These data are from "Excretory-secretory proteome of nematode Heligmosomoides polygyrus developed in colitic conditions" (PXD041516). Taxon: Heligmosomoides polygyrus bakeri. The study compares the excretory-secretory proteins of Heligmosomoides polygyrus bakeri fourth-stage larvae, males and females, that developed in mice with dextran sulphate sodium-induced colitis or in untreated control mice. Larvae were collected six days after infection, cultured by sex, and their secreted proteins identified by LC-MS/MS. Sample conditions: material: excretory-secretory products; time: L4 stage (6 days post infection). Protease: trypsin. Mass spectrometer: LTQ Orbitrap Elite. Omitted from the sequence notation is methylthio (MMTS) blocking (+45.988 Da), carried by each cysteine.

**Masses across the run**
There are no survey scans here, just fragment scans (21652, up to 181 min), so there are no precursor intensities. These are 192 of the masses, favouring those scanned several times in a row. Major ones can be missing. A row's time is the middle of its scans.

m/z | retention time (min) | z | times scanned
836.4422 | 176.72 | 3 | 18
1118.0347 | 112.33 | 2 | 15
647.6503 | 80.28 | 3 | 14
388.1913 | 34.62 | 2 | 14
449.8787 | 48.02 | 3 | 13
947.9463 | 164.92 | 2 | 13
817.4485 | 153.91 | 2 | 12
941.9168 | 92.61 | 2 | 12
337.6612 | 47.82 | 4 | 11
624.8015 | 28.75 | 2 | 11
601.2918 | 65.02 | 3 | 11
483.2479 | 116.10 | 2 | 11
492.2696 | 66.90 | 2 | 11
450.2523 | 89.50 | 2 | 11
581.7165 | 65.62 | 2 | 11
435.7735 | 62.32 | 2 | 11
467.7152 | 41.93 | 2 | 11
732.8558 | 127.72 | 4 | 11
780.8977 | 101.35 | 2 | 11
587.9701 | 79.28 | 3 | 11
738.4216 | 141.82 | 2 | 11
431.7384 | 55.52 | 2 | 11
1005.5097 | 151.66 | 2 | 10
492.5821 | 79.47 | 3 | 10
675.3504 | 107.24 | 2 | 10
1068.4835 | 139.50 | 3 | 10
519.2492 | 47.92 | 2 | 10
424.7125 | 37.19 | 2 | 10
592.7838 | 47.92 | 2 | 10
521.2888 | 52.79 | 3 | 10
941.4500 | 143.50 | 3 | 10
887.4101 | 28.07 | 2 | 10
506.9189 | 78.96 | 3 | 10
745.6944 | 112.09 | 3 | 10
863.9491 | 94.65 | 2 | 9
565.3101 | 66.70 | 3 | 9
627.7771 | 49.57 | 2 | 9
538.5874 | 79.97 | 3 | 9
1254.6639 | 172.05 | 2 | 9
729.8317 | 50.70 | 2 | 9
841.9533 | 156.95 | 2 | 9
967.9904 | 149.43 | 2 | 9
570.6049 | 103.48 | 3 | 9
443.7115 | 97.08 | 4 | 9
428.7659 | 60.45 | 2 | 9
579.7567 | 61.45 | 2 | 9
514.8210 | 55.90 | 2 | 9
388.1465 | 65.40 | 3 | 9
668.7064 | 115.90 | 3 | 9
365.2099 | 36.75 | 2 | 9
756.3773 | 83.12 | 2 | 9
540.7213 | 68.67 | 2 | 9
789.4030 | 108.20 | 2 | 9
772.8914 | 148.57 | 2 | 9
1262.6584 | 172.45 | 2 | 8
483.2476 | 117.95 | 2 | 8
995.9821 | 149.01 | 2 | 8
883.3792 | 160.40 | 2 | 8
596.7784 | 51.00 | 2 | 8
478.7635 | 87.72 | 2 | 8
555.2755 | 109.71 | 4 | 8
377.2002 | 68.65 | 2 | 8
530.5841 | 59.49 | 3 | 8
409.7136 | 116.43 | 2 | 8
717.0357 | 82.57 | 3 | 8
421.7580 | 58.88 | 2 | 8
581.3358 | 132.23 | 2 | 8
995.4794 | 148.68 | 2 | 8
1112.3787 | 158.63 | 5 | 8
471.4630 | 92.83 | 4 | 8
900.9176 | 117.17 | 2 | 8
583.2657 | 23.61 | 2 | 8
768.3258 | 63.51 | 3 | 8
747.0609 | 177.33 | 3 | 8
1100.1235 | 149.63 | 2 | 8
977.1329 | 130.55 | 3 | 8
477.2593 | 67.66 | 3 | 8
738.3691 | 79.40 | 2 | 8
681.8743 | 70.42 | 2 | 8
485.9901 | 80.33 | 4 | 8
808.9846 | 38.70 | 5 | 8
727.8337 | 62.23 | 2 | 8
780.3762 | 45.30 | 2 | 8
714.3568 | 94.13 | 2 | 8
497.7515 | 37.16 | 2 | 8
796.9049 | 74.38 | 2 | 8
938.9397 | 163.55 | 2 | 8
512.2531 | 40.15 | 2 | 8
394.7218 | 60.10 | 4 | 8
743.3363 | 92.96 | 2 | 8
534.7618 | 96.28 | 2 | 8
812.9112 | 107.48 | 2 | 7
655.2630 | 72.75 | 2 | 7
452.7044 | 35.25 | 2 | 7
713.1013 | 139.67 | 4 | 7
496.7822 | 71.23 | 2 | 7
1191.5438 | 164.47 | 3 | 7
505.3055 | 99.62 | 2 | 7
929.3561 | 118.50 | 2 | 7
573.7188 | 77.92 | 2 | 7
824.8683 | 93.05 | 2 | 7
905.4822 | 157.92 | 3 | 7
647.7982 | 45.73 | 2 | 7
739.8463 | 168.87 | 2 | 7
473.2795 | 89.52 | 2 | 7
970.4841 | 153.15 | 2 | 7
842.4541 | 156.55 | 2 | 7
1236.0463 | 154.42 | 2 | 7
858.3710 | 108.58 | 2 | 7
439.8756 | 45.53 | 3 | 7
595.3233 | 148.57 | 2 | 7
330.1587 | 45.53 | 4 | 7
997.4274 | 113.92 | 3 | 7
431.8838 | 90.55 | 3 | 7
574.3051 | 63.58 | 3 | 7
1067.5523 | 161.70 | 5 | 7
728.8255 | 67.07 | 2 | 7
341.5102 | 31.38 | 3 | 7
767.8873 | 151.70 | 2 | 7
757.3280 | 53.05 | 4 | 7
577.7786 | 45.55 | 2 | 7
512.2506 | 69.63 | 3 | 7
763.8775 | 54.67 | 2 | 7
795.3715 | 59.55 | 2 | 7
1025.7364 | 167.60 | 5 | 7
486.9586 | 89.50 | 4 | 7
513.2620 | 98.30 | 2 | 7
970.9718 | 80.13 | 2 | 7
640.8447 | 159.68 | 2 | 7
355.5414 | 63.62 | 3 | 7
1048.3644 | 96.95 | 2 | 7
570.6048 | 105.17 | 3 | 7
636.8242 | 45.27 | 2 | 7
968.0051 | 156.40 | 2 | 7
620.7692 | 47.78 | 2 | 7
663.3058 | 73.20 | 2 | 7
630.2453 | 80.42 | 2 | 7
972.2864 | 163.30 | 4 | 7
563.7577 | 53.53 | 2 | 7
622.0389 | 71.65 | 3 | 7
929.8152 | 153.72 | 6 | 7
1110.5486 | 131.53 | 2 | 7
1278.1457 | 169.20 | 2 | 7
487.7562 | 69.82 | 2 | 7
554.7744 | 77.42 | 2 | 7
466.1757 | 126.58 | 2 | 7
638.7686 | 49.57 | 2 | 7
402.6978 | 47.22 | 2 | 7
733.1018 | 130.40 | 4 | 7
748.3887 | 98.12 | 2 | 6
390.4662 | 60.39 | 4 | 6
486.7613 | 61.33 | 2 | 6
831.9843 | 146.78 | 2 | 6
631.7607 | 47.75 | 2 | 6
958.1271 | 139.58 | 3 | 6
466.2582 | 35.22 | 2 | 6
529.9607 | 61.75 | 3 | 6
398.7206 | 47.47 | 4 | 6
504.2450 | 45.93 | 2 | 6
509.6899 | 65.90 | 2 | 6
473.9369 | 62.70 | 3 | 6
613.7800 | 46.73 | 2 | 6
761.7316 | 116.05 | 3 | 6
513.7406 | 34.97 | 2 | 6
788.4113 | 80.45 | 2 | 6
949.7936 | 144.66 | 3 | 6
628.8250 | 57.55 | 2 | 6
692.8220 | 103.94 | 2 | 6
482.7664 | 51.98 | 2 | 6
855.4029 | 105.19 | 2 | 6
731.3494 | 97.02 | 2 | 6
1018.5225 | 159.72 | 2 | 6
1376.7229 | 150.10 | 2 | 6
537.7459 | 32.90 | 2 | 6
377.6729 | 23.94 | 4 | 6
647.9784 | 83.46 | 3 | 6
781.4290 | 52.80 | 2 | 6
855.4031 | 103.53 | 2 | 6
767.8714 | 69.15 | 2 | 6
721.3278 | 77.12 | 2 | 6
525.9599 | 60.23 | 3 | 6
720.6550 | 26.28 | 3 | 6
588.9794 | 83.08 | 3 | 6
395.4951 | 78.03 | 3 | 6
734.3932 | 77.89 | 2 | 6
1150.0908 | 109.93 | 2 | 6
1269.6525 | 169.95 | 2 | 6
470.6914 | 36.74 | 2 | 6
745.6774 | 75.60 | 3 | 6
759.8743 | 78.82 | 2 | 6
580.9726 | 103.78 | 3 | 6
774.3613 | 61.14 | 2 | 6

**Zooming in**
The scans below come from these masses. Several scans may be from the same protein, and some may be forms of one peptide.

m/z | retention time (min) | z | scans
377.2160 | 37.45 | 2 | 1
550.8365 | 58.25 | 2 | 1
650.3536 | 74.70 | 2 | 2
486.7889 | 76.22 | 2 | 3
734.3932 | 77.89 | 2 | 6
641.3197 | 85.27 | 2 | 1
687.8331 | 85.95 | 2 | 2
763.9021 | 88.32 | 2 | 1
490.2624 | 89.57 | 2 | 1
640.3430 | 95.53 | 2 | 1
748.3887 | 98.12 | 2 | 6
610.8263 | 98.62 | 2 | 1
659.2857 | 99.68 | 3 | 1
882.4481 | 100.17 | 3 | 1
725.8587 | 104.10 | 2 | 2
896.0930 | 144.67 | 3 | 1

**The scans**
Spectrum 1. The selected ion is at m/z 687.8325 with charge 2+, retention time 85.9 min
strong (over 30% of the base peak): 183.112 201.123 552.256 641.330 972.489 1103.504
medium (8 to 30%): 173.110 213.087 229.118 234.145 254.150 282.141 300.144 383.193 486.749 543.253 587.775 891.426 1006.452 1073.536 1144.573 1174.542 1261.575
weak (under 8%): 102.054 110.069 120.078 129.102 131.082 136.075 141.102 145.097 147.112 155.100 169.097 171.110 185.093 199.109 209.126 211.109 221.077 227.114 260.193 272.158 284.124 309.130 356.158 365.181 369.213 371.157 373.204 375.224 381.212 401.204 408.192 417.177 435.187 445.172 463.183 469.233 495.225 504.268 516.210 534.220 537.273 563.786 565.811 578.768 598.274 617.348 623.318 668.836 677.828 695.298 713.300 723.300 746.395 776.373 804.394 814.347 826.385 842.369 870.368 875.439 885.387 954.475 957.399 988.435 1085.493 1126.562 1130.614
Matched peaks:
129.10: y1-H2O
136.08: immonium Y
141.10: int. AP-CO
147.11: y1
169.10: int. AP
183.11: b2-H2O
185.09: int. PD-CO
201.12: b2
213.09: int. PD
234.15: y2
254.15: b3-H2O
272.16: b3
284.12: int. APD
369.21: b4
371.16: int. SAPD
381.21: y3
408.19: int. PYF
463.18: int. PDSY
495.23: int. PYFS
543.25: y9-H2O²⁺
552.26: y9²⁺
578.77: y10-H2O²⁺
587.78: y10²⁺
623.32: y5-H2O
641.33: y5
723.30: int. PDSYPY
804.39: y6
891.43: y7
988.44: y8-H2O
1006.45: y8
1085.49: y9-H2O
1103.50: y9
1174.54: y10
1261.58: y11
Peptide: LSAPDSYPYFSK
Estimated probability: 0.99
From: Carboxylic ester hydrolase (ACE-3, F6LW95)

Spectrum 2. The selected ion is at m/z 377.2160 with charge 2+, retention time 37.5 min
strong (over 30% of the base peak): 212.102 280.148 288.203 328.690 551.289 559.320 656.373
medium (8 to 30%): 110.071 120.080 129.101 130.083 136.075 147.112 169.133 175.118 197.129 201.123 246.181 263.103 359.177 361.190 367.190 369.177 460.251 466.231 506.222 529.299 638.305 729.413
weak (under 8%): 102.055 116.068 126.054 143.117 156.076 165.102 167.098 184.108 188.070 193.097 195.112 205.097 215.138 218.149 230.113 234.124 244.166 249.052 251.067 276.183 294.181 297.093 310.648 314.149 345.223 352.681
Matched peaks:
169.13: int. PV-CO
175.12: y1
195.11: b2
197.13: int. PV
288.20: y2
294.18: b3
328.69: y6²⁺
369.18: int. PVGD
460.25: y4
466.23: b5
559.32: y5
656.37: y6
Peptide: PPVGDLR
Estimated probability: 0.95
From: Carboxylic ester hydrolase (ACE-3, F6LW95)

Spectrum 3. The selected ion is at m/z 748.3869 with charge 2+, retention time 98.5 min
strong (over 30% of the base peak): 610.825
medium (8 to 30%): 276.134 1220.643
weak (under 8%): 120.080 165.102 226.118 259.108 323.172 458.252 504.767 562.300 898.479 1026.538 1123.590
Matched peaks:
120.08: immonium F
226.12: int. QP
259.11: b2-NH3
276.13: b2
323.17: int. QPP
458.25: y3
504.77: y8-H2O²⁺
562.30: y9²⁺
610.83: y10²⁺
898.48: y7
1026.54: y8
1123.59: y9
1220.64: y10
Peptide: FQPPQPITEPWR
Estimated probability: 0.90
From: Carboxylic ester hydrolase (ACE-3, F6LW95)

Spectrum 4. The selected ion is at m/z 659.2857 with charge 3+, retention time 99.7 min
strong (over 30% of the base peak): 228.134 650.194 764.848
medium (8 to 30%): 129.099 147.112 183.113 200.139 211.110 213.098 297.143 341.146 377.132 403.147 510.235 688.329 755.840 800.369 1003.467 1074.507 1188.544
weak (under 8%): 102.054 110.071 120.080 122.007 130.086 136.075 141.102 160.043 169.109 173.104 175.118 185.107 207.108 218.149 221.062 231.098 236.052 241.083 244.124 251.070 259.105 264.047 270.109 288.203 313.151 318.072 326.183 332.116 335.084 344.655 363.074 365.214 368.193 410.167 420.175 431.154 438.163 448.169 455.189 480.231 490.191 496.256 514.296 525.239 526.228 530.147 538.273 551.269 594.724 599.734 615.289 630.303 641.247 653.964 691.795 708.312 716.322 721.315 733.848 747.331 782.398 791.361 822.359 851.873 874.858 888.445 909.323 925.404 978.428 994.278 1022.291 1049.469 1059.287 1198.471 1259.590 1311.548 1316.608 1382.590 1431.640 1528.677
Matched peaks:
110.07: immonium H
130.09: y1-NH3
147.11: y1
200.14: a2
211.11: b2-NH3
218.15: y2
228.13: b2
236.05: int. NC-CO
264.05: int. NC
270.11: int. PDG
335.08: int. NCA
341.15: int. APDG
377.13: b3
420.18: a4
448.17: b4
455.19: int. PDGAN
480.23: y4
526.23: int. PDGANA
551.27: y5
630.30: y12²⁺
688.33: y6
716.32: y14²⁺
755.84: y15-H2O²⁺
764.85: y15²⁺
791.36: y16-H2O²⁺
800.37: y16²⁺
874.86: y17²⁺
888.45: y8
1003.47: y9
1074.51: y10
1188.54: y11
1259.59: y12
1316.61: y13
1431.64: y14
1528.68: y15
Peptide: LNCAPDGANADSIHACLAK
Estimated probability: 0.99
From: a variant or close relative of Carboxylic ester hydrolase (ACE-3, F6LW95)

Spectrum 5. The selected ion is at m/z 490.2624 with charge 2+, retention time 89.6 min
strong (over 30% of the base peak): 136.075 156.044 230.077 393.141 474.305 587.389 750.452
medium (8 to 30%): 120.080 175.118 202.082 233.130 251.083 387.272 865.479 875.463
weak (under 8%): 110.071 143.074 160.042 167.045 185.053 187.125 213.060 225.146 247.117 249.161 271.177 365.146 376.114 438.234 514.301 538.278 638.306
Matched peaks:
136.08: immonium Y
175.12: y1
202.08: a2
230.08: b2
271.18: y2-NH3
365.15: a3
376.11: b3-NH3
387.27: y3
393.14: b3
474.31: y4
587.39: y5
750.45: y6
865.48: y7
Peptide: NDYLSVLR
Estimated probability: 0.99
From: Protein disulfide-isomerase A6 homolog (HPBE_LOCUS20511, A0A183GE00)

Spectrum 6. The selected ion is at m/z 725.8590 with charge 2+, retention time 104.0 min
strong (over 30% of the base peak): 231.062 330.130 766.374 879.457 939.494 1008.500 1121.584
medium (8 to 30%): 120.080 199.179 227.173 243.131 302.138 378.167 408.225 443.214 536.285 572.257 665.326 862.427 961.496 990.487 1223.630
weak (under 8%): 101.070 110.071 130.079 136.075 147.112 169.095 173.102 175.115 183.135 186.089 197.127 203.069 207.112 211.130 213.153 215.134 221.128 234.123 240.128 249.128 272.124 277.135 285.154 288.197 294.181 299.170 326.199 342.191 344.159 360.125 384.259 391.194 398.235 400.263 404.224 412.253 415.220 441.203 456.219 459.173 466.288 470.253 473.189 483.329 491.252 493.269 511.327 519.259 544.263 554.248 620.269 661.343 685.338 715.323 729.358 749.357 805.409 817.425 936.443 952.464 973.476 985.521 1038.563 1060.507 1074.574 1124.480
Matched peaks:
101.07: immonium Q
120.08: immonium F
147.11: y1
203.07: a2
231.06: b2
294.18: y2
302.14: a3
330.13: b3
391.19: y3-NH3
408.23: y3
415.22: a4
443.21: b4
519.26: y4-NH3
536.29: y4
544.26: a5
554.25: b5-H2O
572.26: b5
665.33: y5
685.34: b6
766.37: y6
862.43: y7-NH3
879.46: y7
990.49: y8-H2O
1008.50: y8
1121.58: y9
Peptide: DDVIELTEQNFK
Estimated probability: 0.99
From: Protein disulfide-isomerase A6 homolog (HPBE_LOCUS20511, A0A183GE00)
Likely co-fragmented peptide: TFEIVGSLTEAER, charge 2, m/z 726.37; its peaks: b3 378.17, b4 491.25, y7 805.41, y9 961.50, y10 1074.57

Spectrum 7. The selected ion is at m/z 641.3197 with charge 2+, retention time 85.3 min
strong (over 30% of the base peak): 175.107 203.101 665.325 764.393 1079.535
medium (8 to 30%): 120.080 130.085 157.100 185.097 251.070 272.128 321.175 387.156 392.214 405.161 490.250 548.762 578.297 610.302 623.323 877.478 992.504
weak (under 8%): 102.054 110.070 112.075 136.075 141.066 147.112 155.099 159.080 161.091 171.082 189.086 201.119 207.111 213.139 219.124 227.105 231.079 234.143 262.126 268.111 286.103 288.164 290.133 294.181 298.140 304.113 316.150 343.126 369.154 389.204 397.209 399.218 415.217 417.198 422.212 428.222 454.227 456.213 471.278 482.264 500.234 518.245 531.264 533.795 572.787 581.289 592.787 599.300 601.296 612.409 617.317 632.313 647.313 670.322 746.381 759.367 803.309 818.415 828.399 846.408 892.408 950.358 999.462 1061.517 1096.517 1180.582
Matched peaks:
130.09: y1-NH3
147.11: y1
161.09: int. TS-CO
175.11: a2
189.09: int. TS
203.10: b2
234.14: y2
286.10: int. TSD-H2O
290.13: b3
298.14: int. SDI-H2O
304.11: int. TSD
316.15: int. SDI
321.18: y3
392.21: y4
405.16: b4
415.22: int. SDIV
417.20: int. TSDI
490.25: a5
500.23: b5-H2O
518.25: b5
531.26: y10-H2O²⁺
578.30: y5
599.30: b6-H2O
617.32: b6
632.31: parent-H2O²⁺
647.31: y6-H2O
665.33: y6
746.38: y7-H2O
764.39: y7
877.48: y8
992.50: y9
1061.52: y10-H2O
1079.54: y10
1180.58: y11
Peptide: TTSDIVSWASSK
Estimated probability: 0.99
From: Protein disulfide-isomerase A6 homolog (HPBE_LOCUS20511, A0A183GE00)

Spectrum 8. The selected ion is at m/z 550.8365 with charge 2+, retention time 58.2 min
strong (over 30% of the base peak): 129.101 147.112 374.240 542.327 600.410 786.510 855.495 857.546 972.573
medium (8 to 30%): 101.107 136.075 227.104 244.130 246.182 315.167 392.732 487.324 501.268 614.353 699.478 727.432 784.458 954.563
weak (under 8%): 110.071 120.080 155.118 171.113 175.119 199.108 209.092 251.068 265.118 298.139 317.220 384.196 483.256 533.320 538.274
Matched peaks:
101.11: a1
129.10: y1-H2O
147.11: y1
171.11: int. IG
227.10: b2-NH3
244.13: b2
246.18: y2
298.14: b3-NH3
315.17: b3
317.22: y3
374.24: y4
392.73: b8²⁺
483.26: b5-H2O
487.32: y5
501.27: b5
542.33: parent-NH3²⁺
600.41: y6
614.35: b6
699.48: y7
727.43: b7
784.46: b8
786.51: y8
855.50: b9
857.55: y9
954.56: b10
972.57: y10
Peptide: KDASVIIGAVK
Estimated probability: 0.99
From: Carboxylic ester hydrolase (ACE-3, F6LW95)

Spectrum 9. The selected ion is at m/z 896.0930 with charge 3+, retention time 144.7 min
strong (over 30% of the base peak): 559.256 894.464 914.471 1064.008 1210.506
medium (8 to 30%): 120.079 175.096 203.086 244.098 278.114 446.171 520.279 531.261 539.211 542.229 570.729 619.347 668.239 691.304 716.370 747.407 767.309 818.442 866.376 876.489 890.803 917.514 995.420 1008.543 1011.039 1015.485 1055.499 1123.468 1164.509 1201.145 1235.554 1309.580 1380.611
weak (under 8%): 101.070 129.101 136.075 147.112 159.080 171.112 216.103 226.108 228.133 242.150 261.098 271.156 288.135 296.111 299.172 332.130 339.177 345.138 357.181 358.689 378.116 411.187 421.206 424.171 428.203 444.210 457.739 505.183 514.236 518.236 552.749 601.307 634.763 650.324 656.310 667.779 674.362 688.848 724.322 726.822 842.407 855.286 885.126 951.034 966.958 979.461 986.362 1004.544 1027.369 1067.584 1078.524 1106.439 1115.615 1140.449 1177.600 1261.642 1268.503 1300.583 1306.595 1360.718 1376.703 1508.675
Matched peaks:
101.07: immonium Q
129.10: y1-H2O
147.11: y1
203.09: b2
261.10: y4-H2O²⁺
296.11: y2
299.17: int. VQA
332.13: b3
345.14: int. SQE
421.21: int. PPPE
424.17: y3
444.21: int. VSQE
446.17: b4
520.28: int. PPPEV
531.26: a5
542.23: b5-NH3
559.26: b5
619.35: int. PPPEVV
656.31: b6
668.24: y5
767.31: y6
866.38: y7
966.96: y17²⁺
979.46: b9
995.42: y8
1015.49: y18²⁺
1055.50: y19-NH3²⁺
1064.01: y19²⁺
1078.52: b10
1123.47: y9
1177.60: b11
1210.51: y10
1309.58: y11
1376.70: b13
1380.61: y12
1508.68: y13
Peptide: AMENLPPPEVVQAVSQEVVEDQCK picked at isotope +1
Estimated probability: 0.99
From: Protein disulfide-isomerase A6 homolog (HPBE_LOCUS20511, A0A183GE00)

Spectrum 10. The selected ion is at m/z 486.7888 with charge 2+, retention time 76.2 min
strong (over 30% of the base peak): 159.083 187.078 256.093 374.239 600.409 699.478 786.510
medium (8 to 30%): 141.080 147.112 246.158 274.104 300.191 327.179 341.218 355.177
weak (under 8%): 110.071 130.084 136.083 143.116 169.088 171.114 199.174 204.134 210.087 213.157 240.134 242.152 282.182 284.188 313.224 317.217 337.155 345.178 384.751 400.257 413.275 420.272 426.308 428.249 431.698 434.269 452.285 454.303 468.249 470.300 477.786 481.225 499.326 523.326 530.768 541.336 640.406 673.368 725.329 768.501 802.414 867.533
Relative to scan 8, the neutral mass is about 128.10 Da lighter. Shared peaks include scan 8's y1, y3, y4, y6, y7 and y8.
Matched peaks:
143.12: int. IG-CO
147.11: y1
171.11: int. IG
242.15: int. IGA
256.09: b3-H2O
274.10: b3
300.19: y3-NH3
317.22: y3
341.22: int. IGAV
374.24: y4
384.75: y8-H2O²⁺
413.28: int. SVII
420.27: y9-H2O²⁺
468.25: b5-H2O
470.30: y5-NH3
477.79: parent-H2O²⁺
600.41: y6
699.48: y7
768.50: y8-H2O
786.51: y8
Peptide: DASVIIGAVK
Estimated probability: 0.95
From: Carboxylic ester hydrolase (ACE-3, F6LW95)

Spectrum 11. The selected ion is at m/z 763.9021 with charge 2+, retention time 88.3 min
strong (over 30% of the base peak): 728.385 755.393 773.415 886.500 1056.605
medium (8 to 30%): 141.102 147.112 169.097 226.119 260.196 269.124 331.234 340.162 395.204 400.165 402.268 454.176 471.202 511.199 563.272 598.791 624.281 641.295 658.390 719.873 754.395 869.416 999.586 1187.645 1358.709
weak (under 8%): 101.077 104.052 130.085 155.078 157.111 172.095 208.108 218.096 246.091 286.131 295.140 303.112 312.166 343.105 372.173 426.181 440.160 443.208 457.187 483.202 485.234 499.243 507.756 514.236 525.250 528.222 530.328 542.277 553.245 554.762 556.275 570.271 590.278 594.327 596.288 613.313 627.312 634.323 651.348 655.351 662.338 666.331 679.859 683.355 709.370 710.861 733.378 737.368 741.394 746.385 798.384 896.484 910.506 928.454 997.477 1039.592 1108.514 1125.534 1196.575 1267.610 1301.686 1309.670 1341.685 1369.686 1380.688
Matched peaks:
104.05: immonium M
130.09: y1-NH3
141.10: a2
147.11: y1
169.10: b2
208.11: b3-H2O
218.10: int. NM-CO
226.12: b3
246.09: int. NM
260.20: y2
269.12: int. PGN
303.11: int. GNM
312.17: a4
331.23: y3
340.16: b4
400.17: int. PGNM
402.27: y4
443.21: a5
454.18: b5-NH3
457.19: int. PGNMG
471.20: b5
485.23: int. LDQQ
511.20: b6-NH3
528.22: b6
530.33: y5
570.27: int. PGNMGL
594.33: y11²⁺
624.28: b7-NH3
651.35: y12²⁺
658.39: y6
679.86: y13²⁺
719.87: y14-NH3²⁺
728.39: y14²⁺
737.37: b8-NH3
754.40: b8
755.39: parent-NH3²⁺
773.42: y7
869.42: b9
886.50: y8
997.48: b10
999.59: y9
1056.61: y10
1108.51: b11-NH3
1125.53: b11
1187.65: y11
1196.58: b12
1267.61: b13
1301.69: y12
1341.69: y13-NH3
1358.71: y13
1380.69: b14
Peptide: APGNMGLLDQQAALK
Estimated probability: 0.99
From: Carboxylic ester hydrolase (ACE-3, F6LW95)

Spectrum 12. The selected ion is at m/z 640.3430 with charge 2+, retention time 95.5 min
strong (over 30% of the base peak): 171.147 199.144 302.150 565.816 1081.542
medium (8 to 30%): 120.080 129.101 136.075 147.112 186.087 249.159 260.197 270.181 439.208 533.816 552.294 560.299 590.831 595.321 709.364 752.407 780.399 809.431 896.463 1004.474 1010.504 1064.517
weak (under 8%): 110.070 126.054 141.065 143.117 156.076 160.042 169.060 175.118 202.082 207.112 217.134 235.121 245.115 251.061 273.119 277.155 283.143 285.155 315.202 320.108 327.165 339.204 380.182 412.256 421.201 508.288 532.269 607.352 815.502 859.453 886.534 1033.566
Matched peaks:
110.07: immonium H
171.15: a2
186.09: int. AN
199.14: b2
202.08: int. NS
270.18: b3
273.12: int. ANS
285.16: int. VAN
302.15: y2
421.20: y3-H2O
439.21: y3
532.27: y10-H2O²⁺
552.29: y4
752.41: y6
809.43: y7
896.46: y8
1010.50: y9
1064.52: y10-NH3
1081.54: y10
Peptide: VVANSGSIIHPW
Estimated probability: 0.99
From: Carboxylic ester hydrolase (ACE-3, F6LW95)

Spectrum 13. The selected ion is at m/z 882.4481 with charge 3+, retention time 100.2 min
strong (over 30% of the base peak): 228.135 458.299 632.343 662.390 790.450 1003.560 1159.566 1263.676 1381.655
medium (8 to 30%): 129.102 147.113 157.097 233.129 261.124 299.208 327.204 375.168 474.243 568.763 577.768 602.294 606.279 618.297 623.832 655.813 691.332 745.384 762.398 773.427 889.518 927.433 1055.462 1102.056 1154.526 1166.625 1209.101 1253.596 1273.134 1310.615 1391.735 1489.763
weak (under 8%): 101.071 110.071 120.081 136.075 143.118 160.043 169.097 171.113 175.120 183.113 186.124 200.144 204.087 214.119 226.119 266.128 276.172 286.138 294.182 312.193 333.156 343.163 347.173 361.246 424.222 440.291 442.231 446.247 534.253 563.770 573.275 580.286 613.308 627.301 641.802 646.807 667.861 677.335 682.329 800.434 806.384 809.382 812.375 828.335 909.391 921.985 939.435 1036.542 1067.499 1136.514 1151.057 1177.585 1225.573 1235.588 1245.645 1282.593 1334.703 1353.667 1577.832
Matched peaks:
101.07: immonium Q
110.07: immonium H
120.08: immonium F
129.10: a2
136.08: immonium Y
143.12: int. AV-CO
147.11: y1
157.10: b2
169.10: int. AP
171.11: int. AV
186.12: int. NV-CO
214.12: int. NV
226.12: int. GAP
228.14: b3
233.13: int. PY-CO
261.12: int. PY
286.14: int. AVD
294.18: y5-H2O²⁺
299.21: a4
312.19: int. PTI
327.20: b4
333.16: int. QGF
343.16: int. GAVD
361.25: y3
375.17: int. PYN
424.22: b5-H2O
440.29: y4-H2O
442.23: b5
458.30: y4
534.25: b10²⁺
568.76: b11-H2O²⁺
573.28: b6
577.77: b11²⁺
602.29: int. PYNVQ
618.30: b12-H2O²⁺
623.83: y11-NH3²⁺
627.30: b12²⁺
632.34: y11²⁺
646.81: b13-H2O²⁺
655.81: b13²⁺
662.39: y6
667.86: y12²⁺
682.33: b14-H2O²⁺
691.33: b14²⁺
773.43: y7-NH3
790.45: y7
889.52: y8
921.99: y17²⁺
939.44: b9
1003.56: y9
1036.54: y19²⁺
1067.50: b10
1102.06: y20²⁺
1136.51: b11-H2O
1151.06: y21-NH3²⁺
1154.53: b11
1159.57: y21²⁺
1166.63: y10
1209.10: y22²⁺
1235.59: b12-H2O
1253.60: b12
1263.68: y11
1273.13: y24²⁺
1310.62: b13
1334.70: y12
1353.67: a14
1381.66: b14
1391.74: y13
1577.83: y15
Peptide: VGAVDMTQHQSVGAPYNVQGFPTIK picked at isotope +1
Estimated probability: 0.99
From: Protein disulfide-isomerase A6 homolog (HPBE_LOCUS20511, A0A183GE00)

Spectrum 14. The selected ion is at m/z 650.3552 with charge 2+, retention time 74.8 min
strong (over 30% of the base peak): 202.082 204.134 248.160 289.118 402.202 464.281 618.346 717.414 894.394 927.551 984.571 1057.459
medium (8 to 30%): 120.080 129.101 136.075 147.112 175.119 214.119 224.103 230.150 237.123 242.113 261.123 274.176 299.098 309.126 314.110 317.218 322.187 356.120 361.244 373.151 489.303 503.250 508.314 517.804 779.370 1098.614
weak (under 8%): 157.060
Matched peaks:
129.10: y1-H2O
147.11: y1
202.08: b2
204.13: y2
299.10: b3-NH3
317.22: y3
356.12: b4-NH3
373.15: b4
464.28: y9²⁺
489.30: y5
618.35: y6
717.41: y7
927.55: y9
984.57: y10
1098.61: y11
Peptide: SNNGPLVETALGK
Estimated probability: 0.90
From: Carboxylic ester hydrolase (ACE-3, F6LW95)

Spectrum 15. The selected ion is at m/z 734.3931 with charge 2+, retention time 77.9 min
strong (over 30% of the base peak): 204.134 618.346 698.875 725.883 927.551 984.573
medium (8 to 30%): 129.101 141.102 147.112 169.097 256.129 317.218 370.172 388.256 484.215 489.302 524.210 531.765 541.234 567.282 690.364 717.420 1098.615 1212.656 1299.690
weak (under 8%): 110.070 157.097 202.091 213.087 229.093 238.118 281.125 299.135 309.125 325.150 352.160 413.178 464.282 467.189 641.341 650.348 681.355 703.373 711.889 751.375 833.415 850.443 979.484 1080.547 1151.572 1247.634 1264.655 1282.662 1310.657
Relative to scan 14, this peptide measures about 168.08 Da heavier. The peaks in common include scan 14's y3, y5, y6, y7, y9, y9²⁺, y10 and y11. Moved by the same mass: that scan's b4 to 541.23 (b6 here).
Matched peaks:
129.10: y1-H2O
141.10: a2
147.11: y1
169.10: b2
204.13: y2
229.09: int. NN
238.12: b3-H2O
256.13: b3
281.13: int. PSN-H2O
299.14: int. PSN
317.22: y3
352.16: b4-H2O
370.17: b4
388.26: y4
413.18: int. PSNN
464.28: y9²⁺
467.19: b5-NH3
484.22: b5
489.30: y5
524.21: b6-NH3
541.23: b6
618.35: y6
641.34: y13-H2O²⁺
650.35: y13²⁺
690.36: y14-NH3²⁺
698.88: y14²⁺
717.42: y7
725.88: parent-NH3²⁺
751.38: b8
833.42: b9-NH3
850.44: b9
927.55: y9
979.48: b10
984.57: y10
1098.62: y11
1151.57: b12
1212.66: y12
1247.63: b13-NH3
1264.66: b13
1282.66: y13-NH3
1299.69: y13
Peptide: APSNNGPLVETALGK
Estimated probability: 0.99
From: Carboxylic ester hydrolase (ACE-3, F6LW95)

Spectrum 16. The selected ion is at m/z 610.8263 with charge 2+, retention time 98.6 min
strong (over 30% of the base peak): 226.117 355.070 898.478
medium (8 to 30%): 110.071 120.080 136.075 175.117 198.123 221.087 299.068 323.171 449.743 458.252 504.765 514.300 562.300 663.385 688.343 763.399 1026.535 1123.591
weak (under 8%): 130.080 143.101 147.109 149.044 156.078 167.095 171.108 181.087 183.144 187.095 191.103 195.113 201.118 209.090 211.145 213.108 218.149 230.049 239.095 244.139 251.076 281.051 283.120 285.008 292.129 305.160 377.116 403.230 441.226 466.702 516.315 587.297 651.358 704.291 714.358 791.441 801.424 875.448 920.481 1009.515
Against scan 3, the neutral mass is about 275.12 Da lighter. Recurring here: that scan's y3, y7, y8, y9 and y9²⁺.
Matched peaks:
175.12: y1
195.11: b2
198.12: int. PQ-CO
211.15: int. PI
226.12: int. PQ
305.16: b3-H2O
323.17: b3
441.23: y3-NH3
449.74: y7²⁺
458.25: y3
504.77: y8-H2O²⁺
562.30: y9²⁺
587.30: y4
688.34: y5
763.40: b7
801.42: y6
898.48: y7
1009.52: y8-NH3
1026.54: y8
1123.59: y9
Peptide: PPQPITEPWR
Estimated probability: 0.99
From: Carboxylic ester hydrolase (ACE-3, F6LW95)

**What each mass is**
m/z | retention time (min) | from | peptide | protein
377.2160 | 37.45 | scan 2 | PPVGDLR | ACE-3
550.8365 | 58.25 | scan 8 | KDASVIIGAVK | ACE-3
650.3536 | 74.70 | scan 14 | SNNGPLVETALGK | ACE-3
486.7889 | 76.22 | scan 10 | DASVIIGAVK | ACE-3
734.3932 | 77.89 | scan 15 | APSNNGPLVETALGK | ACE-3
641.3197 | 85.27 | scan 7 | TTSDIVSWASSK | Protein disulfide-isomerase A6 homolog (A0A183GE00)
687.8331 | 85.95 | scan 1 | LSAPDSYPYFSK | ACE-3
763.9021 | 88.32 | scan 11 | APGNMGLLDQQAALK | ACE-3
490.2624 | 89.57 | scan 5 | NDYLSVLR | Protein disulfide-isomerase A6 homolog (A0A183GE00)
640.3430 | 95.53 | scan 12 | VVANSGSIIHPW | ACE-3
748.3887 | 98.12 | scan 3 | FQPPQPITEPWR | ACE-3
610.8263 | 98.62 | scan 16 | PPQPITEPWR | ACE-3
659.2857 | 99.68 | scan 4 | LNCAPDGANADSIHACLAK | a variant or close relative of ACE-3
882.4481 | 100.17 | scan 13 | VGAVDMTQHQSVGAPYNVQGFPTIK picked at isotope +1 | Protein disulfide-isomerase A6 homolog (A0A183GE00)
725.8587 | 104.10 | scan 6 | DDVIELTEQNFK | Protein disulfide-isomerase A6 homolog (A0A183GE00)
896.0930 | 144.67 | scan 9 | AMENLPPPEVVQAVSQEVVEDQCK picked at isotope +1 | Protein disulfide-isomerase A6 homolog (A0A183GE00)

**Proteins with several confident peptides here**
- Scans 1, 2, 3, 4, 8, 10, 11, 12, 14, 15 and 16: 11 peptides of Carboxylic ester hydrolase (ACE-3, F6LW95) or of its close relatives.
- Scans 5, 6, 7, 9 and 13: 5 peptides of Protein disulfide-isomerase A6 homolog (HPBE_LOCUS20511, A0A183GE00). These scans cover residues 55-66, 108-132, 286-321 and 343-350 of its 466 residues.